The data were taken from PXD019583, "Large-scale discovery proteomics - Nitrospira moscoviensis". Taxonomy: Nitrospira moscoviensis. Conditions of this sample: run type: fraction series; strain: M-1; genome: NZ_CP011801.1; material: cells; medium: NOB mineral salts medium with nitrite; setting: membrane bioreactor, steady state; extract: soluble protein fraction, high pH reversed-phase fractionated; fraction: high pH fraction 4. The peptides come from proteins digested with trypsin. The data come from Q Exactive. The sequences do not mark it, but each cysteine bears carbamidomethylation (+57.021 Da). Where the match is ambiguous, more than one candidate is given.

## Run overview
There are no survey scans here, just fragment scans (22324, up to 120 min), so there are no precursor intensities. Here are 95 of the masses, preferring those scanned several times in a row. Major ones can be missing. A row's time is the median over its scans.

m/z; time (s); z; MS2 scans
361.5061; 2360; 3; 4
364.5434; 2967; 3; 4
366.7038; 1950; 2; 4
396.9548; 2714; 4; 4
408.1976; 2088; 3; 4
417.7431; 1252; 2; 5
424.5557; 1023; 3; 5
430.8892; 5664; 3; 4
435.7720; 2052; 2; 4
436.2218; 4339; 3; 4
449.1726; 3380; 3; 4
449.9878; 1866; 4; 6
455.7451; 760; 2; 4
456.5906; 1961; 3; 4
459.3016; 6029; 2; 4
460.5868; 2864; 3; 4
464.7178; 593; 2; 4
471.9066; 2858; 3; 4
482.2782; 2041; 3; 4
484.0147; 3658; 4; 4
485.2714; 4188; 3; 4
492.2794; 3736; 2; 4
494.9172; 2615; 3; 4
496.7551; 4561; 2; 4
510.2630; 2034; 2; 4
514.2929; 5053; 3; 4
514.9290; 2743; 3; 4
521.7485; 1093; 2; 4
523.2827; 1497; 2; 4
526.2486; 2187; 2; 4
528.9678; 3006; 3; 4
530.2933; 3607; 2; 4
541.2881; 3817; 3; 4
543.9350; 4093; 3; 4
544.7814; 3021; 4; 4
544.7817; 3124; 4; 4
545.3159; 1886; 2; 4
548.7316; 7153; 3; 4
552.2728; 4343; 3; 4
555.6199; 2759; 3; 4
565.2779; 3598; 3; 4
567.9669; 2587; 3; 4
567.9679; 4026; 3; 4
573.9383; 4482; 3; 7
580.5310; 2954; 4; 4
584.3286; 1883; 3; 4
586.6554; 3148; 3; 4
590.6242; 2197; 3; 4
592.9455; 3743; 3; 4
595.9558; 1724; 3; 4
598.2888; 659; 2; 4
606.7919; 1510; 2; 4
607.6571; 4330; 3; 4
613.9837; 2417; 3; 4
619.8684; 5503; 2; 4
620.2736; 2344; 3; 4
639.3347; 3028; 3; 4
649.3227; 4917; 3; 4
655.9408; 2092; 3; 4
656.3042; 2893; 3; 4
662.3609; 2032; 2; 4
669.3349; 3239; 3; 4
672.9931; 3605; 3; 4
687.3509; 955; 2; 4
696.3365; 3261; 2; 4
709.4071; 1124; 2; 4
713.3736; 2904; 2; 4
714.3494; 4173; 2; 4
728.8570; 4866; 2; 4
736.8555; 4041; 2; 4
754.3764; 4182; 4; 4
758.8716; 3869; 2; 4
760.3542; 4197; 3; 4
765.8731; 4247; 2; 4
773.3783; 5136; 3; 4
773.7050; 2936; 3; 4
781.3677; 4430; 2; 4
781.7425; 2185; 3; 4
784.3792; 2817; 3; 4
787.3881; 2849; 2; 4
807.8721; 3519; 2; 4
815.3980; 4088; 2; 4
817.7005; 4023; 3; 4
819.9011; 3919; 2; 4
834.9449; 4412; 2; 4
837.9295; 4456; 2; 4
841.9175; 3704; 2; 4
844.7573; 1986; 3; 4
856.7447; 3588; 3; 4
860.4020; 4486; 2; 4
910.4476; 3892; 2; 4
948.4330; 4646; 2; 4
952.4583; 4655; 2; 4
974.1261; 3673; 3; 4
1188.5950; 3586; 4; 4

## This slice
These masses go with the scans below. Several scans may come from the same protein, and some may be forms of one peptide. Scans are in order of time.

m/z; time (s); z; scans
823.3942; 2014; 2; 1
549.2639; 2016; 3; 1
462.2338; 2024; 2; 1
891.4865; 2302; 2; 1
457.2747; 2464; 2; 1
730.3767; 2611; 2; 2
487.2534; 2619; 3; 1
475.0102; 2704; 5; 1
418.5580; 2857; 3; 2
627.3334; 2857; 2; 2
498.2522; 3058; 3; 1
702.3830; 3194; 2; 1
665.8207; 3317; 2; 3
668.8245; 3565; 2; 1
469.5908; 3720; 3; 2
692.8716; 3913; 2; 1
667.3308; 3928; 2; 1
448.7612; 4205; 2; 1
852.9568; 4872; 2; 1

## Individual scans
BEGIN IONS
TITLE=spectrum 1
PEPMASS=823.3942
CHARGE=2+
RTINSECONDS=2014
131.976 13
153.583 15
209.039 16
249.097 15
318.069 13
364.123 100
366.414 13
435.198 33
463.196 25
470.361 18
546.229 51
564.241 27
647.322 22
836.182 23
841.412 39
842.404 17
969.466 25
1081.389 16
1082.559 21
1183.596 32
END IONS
ID: [-17.0265]-QHDVTLQGHAIQCR
Confidence in the match: 0.99
Peak labels:
249.097  b2
364.123  b3
435.198  a4
463.196  b4
546.229  b5-H2O
564.241  b5
647.322  y5
841.412  y7
969.466  y8
1082.559  y9
1183.596  b11

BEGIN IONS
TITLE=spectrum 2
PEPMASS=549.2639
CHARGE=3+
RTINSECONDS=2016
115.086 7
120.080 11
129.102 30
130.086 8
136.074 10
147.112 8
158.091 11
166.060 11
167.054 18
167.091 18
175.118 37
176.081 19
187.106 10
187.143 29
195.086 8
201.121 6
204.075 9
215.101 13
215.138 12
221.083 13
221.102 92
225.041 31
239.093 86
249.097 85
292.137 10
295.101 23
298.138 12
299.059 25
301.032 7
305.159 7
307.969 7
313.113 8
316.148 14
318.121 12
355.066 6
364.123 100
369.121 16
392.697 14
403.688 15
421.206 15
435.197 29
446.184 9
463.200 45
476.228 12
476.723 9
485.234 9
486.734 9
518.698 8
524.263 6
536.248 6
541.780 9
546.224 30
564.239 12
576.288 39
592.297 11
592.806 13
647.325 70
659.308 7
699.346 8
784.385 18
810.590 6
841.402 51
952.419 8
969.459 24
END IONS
Same neutral mass as scan 1, at another charge and at about the same time. The peaks in common include that scan's b2, b3, b5, y5, y7 and y8.
ID: [-17.0265]-QHDVTLQGHAIQCR
Confidence in the match: 0.99
Peak labels:
158.091  y1-NH3
167.091  int(GH-CO)
175.118  y1
187.106  int(DV-CO)
187.143  int(TL-CO)
195.086  int(GH)
201.121  int(VT)
215.101  int(DV)
215.138  int(TL)
221.102  a2
249.097  b2
298.138  int(DVT-H2O)
316.148  int(DVT)
318.121  y2-NH3
364.123  b3
392.697  y6++
421.206  y7++
446.184  y3-NH3
476.723  y8-NH3++
485.234  y8++
541.780  y9++
546.224  b5-H2O
564.239  b5
576.288  y4
592.297  b11++
647.325  y5
659.308  b6-H2O
699.346  y12++
784.385  y6
841.402  y7
969.459  y8

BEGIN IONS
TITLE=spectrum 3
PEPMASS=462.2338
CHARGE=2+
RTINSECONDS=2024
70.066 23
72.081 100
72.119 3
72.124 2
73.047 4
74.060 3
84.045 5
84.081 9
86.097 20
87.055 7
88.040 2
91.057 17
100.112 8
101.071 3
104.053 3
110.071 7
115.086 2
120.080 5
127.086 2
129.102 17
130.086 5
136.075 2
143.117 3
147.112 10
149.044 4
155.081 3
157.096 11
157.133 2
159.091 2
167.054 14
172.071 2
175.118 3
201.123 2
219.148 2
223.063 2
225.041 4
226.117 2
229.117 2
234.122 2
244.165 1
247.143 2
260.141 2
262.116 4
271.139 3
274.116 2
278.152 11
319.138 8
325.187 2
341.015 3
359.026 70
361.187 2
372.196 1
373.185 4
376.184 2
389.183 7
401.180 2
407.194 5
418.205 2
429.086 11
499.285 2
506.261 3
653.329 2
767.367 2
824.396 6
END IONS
ID: VGNFVEMK
Confidence in the match: 0.99
Peak labels:
72.081  V immonium
84.045  E-H2O immonium
84.081  K-NH3 immonium
87.055  N immonium
104.053  M immonium
120.080  F immonium
129.102  a2
130.086  y1-NH3
147.112  y1
157.096  b2
172.071  int(GN)
201.123  int(VE-CO)
219.148  int(FV-CO)
229.117  int(VE)
234.122  int(NF-CO)
247.143  int(FV)
260.141  y2-H2O
262.116  int(NF)
271.139  b3
278.152  y2
319.138  int(GNF)
361.187  int(NFV)
376.184  int(FVE)
389.183  y3-H2O
401.180  b4-NH3
407.194  y3
418.205  b4
506.261  y4
653.329  y5
767.367  y6
824.396  y7

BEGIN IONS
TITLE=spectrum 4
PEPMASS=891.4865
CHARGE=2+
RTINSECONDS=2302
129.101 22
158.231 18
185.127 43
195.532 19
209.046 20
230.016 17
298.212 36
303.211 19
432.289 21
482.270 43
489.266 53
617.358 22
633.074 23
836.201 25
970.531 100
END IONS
ID: ALLAGGESLPAANKPASSK
Confidence in the match: 0.90
Peak labels:
129.101  y1-H2O
185.127  b2
298.212  b3
482.270  int(PAANK)
489.266  y5
617.358  y6
970.531  y10

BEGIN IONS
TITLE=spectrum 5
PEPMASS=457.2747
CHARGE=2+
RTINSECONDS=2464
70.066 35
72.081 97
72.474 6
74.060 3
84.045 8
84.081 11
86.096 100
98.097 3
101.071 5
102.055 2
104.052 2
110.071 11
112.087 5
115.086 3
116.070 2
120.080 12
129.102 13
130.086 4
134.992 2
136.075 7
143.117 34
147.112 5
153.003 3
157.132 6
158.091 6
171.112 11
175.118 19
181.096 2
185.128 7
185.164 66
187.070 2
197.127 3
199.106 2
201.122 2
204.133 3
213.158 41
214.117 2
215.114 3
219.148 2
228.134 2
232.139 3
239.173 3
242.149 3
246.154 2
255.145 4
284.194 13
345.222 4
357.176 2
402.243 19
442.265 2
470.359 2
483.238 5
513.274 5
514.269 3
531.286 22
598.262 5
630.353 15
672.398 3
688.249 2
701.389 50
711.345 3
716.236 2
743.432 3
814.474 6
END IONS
ID: VLAVEGLGR
Confidence in the match: 0.99
Peak labels:
72.081  V immonium
84.045  E-H2O immonium
86.096  L/I immonium
102.055  E immonium
112.087  R-NH3 immonium
143.117  int(AV-CO)
157.132  int(LA-CO)
158.091  y1-NH3
171.112  int(AV)
175.118  y1
185.128  int(LA)
185.164  a2
187.070  int(EG)
213.158  b2
215.114  y2-NH3
228.134  int(GLG)
232.139  y2
284.194  b3
345.222  y3
357.176  int(AVEG)
402.243  y4
513.274  y5-H2O
531.286  y5
630.353  y6
701.389  y7
814.474  y8

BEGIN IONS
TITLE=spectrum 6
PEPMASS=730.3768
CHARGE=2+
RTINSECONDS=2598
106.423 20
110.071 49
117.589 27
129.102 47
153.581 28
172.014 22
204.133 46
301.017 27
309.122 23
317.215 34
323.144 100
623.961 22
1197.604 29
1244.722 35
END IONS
ID: ANHLSYLGDATIGK
Confidence in the match: 0.60
Not ruled out: another sequence or form (0.40)
Peak labels:
110.071  H immonium
129.102  y1-H2O
204.133  y2
317.215  y3
323.144  b3

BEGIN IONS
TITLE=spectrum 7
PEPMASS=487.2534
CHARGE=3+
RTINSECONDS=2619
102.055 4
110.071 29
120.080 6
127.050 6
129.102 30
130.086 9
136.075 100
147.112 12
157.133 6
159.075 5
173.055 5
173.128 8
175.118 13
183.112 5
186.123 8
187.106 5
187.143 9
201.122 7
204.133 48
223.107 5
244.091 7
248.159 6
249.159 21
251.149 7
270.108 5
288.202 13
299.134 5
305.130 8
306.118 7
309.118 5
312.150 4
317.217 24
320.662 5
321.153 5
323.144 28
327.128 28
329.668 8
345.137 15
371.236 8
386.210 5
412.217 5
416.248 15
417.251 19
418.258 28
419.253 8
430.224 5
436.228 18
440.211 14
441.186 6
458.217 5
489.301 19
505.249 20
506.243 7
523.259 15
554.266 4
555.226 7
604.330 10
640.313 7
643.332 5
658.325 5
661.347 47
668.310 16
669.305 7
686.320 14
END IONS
ID: ANHLSYLGDATIGK
Confidence in the match: 0.99
Peak labels:
110.071  H immonium
129.102  y1-H2O
130.086  y1-NH3
136.075  Y immonium
147.112  y1
173.055  int(GD)
186.123  y2-H2O
187.106  y2-NH3
201.122  y4-NH3++
204.133  y2
244.091  int(GDA)
251.149  int(HL)
305.130  b3-H2O
306.118  b3-NH3
317.217  y3
323.144  b3
345.137  int(GDAT)
436.228  b4
489.301  y5
505.249  b5-H2O
523.259  b5
604.330  y6
643.332  y7-H2O
658.325  a6
661.347  y7
668.310  b6-H2O
686.320  b6

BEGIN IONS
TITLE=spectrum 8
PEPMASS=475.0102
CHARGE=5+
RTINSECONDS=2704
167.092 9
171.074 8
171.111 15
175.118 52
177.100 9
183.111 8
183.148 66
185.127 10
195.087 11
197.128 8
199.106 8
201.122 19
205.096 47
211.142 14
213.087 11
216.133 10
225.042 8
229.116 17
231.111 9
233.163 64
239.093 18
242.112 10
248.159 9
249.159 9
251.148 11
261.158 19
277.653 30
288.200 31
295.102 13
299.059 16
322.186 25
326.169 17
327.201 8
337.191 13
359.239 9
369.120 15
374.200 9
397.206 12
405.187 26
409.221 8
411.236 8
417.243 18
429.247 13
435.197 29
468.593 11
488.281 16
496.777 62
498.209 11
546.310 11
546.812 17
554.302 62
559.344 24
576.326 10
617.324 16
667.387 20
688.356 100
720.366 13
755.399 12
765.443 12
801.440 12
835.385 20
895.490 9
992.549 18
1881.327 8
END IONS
ID: unassigned

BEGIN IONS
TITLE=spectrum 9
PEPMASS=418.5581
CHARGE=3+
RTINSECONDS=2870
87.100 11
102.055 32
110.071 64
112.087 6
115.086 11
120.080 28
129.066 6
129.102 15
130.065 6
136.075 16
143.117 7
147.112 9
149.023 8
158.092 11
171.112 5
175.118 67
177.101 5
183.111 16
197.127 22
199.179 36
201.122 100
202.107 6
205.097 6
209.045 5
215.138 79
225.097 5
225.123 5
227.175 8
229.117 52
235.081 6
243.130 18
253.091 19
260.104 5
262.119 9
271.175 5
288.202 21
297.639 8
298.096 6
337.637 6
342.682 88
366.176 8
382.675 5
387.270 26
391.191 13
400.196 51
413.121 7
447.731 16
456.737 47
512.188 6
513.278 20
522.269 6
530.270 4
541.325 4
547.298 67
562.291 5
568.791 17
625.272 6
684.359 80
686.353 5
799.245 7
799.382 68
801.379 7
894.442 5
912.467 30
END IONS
ID: VEILDHCVLR
Confidence in the match: 0.99
Peak labels:
102.055  E immonium
110.071  H immonium
112.087  R-NH3 immonium
158.092  y1-NH3
175.118  y1
199.179  int(IL-CO)
201.122  a2
215.138  int(EI-CO)
225.097  int(DH-CO)
225.123  int(EI-H2O)
227.175  int(IL)
229.117  b2
243.130  int(EI)
253.091  int(DH)
260.104  int(CV)
271.175  y2-NH3
288.202  y2
298.096  int(HC)
342.682  y5++
366.176  int(LDH)
387.270  y3
391.191  y6-H2O++
400.196  y6++
413.121  int(DHC)
447.731  y7-H2O++
456.737  y7++
512.188  int(DHCV)
513.278  y8++
530.270  y4-NH3
547.298  y4
568.791  y9-H2O++
684.359  y5
799.382  y6
912.467  y7

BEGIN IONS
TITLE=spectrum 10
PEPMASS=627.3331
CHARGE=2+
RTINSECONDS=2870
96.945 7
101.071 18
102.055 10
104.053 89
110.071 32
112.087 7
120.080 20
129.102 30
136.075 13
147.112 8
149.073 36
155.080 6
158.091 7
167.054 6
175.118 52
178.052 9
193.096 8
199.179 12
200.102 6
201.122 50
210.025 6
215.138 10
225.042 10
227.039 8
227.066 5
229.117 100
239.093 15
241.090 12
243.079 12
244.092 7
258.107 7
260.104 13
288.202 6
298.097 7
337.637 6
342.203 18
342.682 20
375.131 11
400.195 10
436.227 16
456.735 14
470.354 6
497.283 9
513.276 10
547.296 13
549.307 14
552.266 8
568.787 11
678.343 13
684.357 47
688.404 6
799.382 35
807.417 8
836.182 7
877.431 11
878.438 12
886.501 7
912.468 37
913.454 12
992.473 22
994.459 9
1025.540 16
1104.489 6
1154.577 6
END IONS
The same neutral mass as scan 9, in a different charge state and at about the same time. Recurring here: that scan's y4, y5, y5++, y6, y6++, y7, y7++ and y8++.
ID: VEILDHCVLR
Confidence in the match: 0.99
Peak labels:
102.055  E immonium
110.071  H immonium
112.087  R-NH3 immonium
158.091  y1-NH3
175.118  y1
201.122  a2
229.117  b2
288.202  y2
298.097  int(HC)
342.203  b3
342.682  y5++
400.195  y6++
456.735  y7++
513.276  y8++
547.296  y4
568.787  y9-H2O++
684.357  y5
799.382  y6
912.468  y7
1025.540  y8
1154.577  y9
Probably mixed in: MQDAQELFNR (2+, m/z 626.29): b2 260.104, b3 375.131, y3 436.227, y4 549.307, y8 992.473

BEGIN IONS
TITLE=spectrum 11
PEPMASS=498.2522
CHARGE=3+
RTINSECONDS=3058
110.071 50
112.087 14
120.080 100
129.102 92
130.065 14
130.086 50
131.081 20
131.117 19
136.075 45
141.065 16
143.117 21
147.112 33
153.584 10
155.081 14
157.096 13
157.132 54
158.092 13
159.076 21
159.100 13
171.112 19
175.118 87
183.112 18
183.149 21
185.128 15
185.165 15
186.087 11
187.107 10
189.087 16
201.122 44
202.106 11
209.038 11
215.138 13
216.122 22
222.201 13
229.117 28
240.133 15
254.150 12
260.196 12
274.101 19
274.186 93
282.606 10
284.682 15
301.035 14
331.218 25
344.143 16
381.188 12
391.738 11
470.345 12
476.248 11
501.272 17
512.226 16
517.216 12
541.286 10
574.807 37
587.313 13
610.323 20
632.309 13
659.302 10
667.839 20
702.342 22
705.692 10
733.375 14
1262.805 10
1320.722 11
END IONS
ID: ASDAFGGALSAVDRR
Confidence in the match: 0.90
Peak labels:
112.087  R-NH3 immonium
120.080  F immonium
131.081  a2
141.065  b2-H2O
158.092  y1-NH3
159.076  b2
175.118  y1
186.087  int(GGA)
274.101  b3
331.218  y2
501.272  y10++
574.807  y11++
610.323  y12++
667.839  y13++
702.342  y14-H2O++

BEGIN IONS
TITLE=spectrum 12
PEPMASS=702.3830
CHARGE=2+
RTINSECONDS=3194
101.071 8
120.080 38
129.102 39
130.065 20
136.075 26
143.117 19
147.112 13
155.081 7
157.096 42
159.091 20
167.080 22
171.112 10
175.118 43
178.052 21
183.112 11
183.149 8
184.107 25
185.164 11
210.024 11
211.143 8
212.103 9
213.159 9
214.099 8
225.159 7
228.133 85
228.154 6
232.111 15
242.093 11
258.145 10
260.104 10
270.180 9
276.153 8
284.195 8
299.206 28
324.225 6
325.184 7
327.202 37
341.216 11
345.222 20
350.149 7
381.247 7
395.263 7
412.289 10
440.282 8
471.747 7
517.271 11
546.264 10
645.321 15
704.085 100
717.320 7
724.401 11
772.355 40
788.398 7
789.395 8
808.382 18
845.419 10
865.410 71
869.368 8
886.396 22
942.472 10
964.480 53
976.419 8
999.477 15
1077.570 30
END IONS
ID: GVAVIVGYQGDAVR
Confidence in the match: 0.99
Peak labels:
101.071  Q immonium
129.102  a2
136.075  Y immonium
143.117  int(VA-CO)
157.096  b2
171.112  int(VA)
175.118  y1
185.164  int(VI-CO)
213.159  int(VI)
228.133  b3
270.180  int(VAV)
284.195  int(AVI)
299.206  a4
327.202  b4
345.222  y3
412.289  a5
440.282  b5
517.271  y5
645.321  y6
808.382  y7
865.410  y8
964.480  y9
1077.570  y10

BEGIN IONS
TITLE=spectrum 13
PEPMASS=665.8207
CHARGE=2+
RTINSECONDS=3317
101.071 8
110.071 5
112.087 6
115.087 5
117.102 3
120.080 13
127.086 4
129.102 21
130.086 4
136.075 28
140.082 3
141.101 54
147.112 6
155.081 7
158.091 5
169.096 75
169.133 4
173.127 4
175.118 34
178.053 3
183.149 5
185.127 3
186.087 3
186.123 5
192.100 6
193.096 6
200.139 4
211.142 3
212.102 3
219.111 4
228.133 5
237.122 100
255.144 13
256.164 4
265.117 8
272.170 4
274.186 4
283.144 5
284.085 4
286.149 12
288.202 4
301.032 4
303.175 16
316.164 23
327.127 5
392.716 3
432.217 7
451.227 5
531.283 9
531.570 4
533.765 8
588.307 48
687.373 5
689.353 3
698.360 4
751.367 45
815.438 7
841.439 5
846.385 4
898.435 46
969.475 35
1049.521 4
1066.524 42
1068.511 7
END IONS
ID: TYPAFYGVEGAR
Confidence in the match: 0.99
Peak labels:
112.087  R-NH3 immonium
120.080  F immonium
136.075  Y immonium
141.101  int(PA-CO)
158.091  y1-NH3
169.096  int(PA)
175.118  y1
219.111  int(AF)
237.122  a2
265.117  b2
286.149  y3-NH3
303.175  y3
316.164  int(PAF)
432.217  y4
531.283  y5
533.765  y10++
588.307  y6
751.367  y7
898.435  y8
969.475  y9
1066.524  y10

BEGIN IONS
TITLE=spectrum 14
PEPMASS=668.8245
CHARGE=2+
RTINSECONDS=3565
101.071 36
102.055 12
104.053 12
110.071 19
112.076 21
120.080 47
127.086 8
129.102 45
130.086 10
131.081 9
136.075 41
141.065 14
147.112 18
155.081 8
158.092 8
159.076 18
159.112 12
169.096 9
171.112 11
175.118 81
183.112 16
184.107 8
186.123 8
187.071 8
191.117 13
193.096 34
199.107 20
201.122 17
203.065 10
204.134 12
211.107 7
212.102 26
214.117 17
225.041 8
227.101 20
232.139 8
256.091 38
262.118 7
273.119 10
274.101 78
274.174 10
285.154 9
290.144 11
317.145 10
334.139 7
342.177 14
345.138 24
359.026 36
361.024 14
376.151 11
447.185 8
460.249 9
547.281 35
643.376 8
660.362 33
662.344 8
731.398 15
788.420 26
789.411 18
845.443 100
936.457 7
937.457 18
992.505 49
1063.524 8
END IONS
Against scan 11, this peptide measures about 156.10 Da lighter. The peaks in common include scan 11's b2, b3 and y1.
ID: ASDAFGGALSAVDR
Confidence in the match: 0.99
Peak labels:
120.080  F immonium
131.081  a2
141.065  b2-H2O
158.092  y1-NH3
159.076  b2
171.112  int(AV)
175.118  y1
183.112  int(LS-H2O)
187.071  int(DA)
201.122  int(LS)
203.065  int(SD)
256.091  b3-H2O
262.118  int(FGG)
273.119  y2-NH3
274.101  b3
290.144  y2
317.145  a4
334.139  int(DAF)
345.138  b4
460.249  y4
547.281  y5
660.362  y6
731.398  y7
788.420  y8
845.443  y9
992.505  y10

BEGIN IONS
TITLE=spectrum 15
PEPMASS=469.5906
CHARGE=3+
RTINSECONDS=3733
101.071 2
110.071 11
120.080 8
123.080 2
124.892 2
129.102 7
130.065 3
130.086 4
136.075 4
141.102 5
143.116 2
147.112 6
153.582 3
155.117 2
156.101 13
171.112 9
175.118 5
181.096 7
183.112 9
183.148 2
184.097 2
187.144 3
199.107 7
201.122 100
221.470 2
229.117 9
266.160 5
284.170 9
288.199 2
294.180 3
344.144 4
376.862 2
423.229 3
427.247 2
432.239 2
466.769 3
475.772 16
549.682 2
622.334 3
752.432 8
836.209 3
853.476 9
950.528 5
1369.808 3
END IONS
ID: DIDLPTLQNIHK
Confidence in the match: 0.99
Peak labels:
101.071  Q immonium
110.071  H immonium
129.102  y1-H2O
130.086  y1-NH3
147.112  y1
171.112  int(PT-CO)
181.096  int(PT-H2O)
199.107  int(PT)
201.122  a2
229.117  b2
266.160  y2-H2O
284.170  y2
344.144  b3
427.247  y7++
466.769  y8-H2O++
475.772  y8++
622.334  y5-NH3
752.432  y6
853.476  y7
950.528  y8

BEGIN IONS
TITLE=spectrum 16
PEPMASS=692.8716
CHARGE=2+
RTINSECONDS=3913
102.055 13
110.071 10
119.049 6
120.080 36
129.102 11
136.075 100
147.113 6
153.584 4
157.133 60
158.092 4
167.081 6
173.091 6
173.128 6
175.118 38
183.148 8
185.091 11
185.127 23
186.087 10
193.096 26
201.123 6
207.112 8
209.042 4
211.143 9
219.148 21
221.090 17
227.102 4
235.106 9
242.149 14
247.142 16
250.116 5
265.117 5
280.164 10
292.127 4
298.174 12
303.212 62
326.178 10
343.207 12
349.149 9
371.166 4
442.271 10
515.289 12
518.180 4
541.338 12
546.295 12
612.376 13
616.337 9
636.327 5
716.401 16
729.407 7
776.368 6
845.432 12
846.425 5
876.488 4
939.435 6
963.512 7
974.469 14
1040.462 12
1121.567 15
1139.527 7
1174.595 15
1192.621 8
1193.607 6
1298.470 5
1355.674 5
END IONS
ID: LPSIEEGLGINSR
Confidence in the match: 0.99
Peak labels:
102.055  E immonium
158.092  y1-NH3
175.118  y1
183.148  a2
211.143  b2
280.164  b3-H2O
298.174  b3
546.295  y5
636.327  y12++
716.401  y7
845.432  y8
1174.595  y11
1192.621  b12-H2O
1193.607  b12-NH3
Probably mixed in: ALGYEANYAGTSFLTPDKR (3+, m/z 692.01): b2 185.127, b3 242.149, y2 303.212, y4 515.289, y5 616.337, y7 876.488, y8 963.512

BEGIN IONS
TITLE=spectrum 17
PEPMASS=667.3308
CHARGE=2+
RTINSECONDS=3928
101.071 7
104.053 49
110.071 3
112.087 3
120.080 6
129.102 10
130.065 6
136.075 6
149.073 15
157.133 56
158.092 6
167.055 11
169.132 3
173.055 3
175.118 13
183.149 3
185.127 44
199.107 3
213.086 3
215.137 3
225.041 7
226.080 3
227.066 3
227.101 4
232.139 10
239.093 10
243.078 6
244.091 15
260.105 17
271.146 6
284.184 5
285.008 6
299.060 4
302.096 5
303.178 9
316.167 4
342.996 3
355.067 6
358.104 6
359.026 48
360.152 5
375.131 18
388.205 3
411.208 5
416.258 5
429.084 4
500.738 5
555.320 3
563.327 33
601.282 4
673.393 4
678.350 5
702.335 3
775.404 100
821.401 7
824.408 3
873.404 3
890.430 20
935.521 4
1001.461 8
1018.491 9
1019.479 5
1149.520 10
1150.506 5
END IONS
ID: AIMQDPDFLAGR
Confidence in the match: 0.99
Peak labels:
101.071  Q immonium
104.053  M immonium
112.087  R-NH3 immonium
120.080  F immonium
157.133  a2
158.092  y1-NH3
175.118  y1
185.127  b2
213.086  int(DP)
232.139  y2
244.091  int(QD)
260.105  int(MQ)
303.178  y3
316.167  b3
360.152  int(PDF)
375.131  int(MQD)
388.205  y7++
416.258  y4
500.738  y9-H2O++
563.327  y5
678.350  y6
775.404  y7
873.404  y8-NH3
890.430  y8
1001.461  y9-NH3
1018.491  y9
1149.520  y10

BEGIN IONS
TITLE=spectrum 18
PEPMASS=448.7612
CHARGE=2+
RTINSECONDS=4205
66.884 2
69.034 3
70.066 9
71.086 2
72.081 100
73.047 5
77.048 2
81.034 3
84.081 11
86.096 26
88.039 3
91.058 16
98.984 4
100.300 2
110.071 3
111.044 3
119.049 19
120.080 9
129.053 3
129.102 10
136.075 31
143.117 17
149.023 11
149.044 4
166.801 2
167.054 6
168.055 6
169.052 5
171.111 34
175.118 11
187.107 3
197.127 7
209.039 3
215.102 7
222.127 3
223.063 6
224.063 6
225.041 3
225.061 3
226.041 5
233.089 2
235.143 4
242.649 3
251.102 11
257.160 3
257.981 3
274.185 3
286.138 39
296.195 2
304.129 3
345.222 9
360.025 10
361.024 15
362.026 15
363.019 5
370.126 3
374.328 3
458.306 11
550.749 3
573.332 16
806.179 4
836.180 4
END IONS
ID: [-17.0265]-QIVDLAVR
Confidence in the match: 0.99
Peak labels:
72.081  V immonium
86.096  L/I immonium
88.039  D immonium
175.118  y1
197.127  a2
257.160  y2-NH3
274.185  y2
296.195  a3
345.222  y3
458.306  y4
573.332  y5

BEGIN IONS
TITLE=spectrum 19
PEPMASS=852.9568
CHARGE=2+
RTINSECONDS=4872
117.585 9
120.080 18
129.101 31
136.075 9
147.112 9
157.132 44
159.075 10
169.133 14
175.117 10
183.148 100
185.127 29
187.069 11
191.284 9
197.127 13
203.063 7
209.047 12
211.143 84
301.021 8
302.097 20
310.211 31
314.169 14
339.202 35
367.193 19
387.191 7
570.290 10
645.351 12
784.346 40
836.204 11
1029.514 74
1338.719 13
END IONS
ID: [-17.0265]-QVGVPIVPGTEGGVADVK
Confidence in the match: 0.60
Not ruled out: another sequence or form (0.40)
Peak labels:
129.101  y1-H2O
147.112  y1
339.202  a4
367.193  b4
645.351  y7
1029.514  y11
1338.719  y14

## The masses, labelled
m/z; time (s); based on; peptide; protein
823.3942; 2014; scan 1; [-17.0265]-QHDVTLQGHAIQCR; pycA
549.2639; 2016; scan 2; [-17.0265]-QHDVTLQGHAIQCR; pycA
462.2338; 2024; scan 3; VGNFVEMK; glmU
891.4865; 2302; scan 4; ALLAGGESLPAANKPASSK; glmU
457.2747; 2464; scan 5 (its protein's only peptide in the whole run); VLAVEGLGR; HEAT repeat domain-containing protein (A0A0K2GGG0) (rests on one peptide)
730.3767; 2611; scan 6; ANHLSYLGDATIGK (uncertain); glmU, if the peptide is right
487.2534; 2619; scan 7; ANHLSYLGDATIGK; glmU
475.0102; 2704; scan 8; unknown; -
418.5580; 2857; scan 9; VEILDHCVLR; glmU
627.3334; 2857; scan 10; VEILDHCVLR; glmU
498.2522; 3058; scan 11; ASDAFGGALSAVDRR; UPF0102 protein NITMOv2_3562 (A0A0K2GGJ5)
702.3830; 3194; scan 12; GVAVIVGYQGDAVR; glmU
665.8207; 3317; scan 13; TYPAFYGVEGAR; GGPS
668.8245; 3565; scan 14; ASDAFGGALSAVDR; UPF0102 protein NITMOv2_3562 (A0A0K2GGJ5)
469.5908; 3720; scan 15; DIDLPTLQNIHK; GGPS
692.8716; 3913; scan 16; LPSIEEGLGINSR; glmU
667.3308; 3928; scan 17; AIMQDPDFLAGR; pycA
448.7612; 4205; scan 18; [-17.0265]-QIVDLAVR; pycA
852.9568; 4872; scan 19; [-17.0265]-QVGVPIVPGTEGGVADVK (uncertain); pycA, if the peptide is right

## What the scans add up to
- Scans 1, 2, 17 and 18: 3 peptides of Pyruvate carboxylase, subunit A (pycA, A0A0K2GAB2). These scans cover residues 89-96, 349-362 and 448-459 of its 497 residues. Scan 19 may belong here too.
- Scans 3, 4, 7, 9, 10, 12 and 16: 6 peptides of Bifunctional protein GlmU (glmU, A0A0K2GFU2). These scans cover residues 58-71, 244-256, 334-343, 371-378, 388-401 and 482-500 of its 521 residues. Scan 6 may belong here too.
- Scans 11 and 14: 2 peptides of UPF0102 protein NITMOv2_3562 (NITMOv2_3562, A0A0K2GGJ5). These scans cover residues 64-78 of its 133 residues.
- Scans 13 and 15: 2 peptides of Geranylgeranyl pyrophosphate synthase, chloroplastic (GGPS, A0A0K2G8U0). These scans cover residues 170-181 and 250-261 of its 297 residues.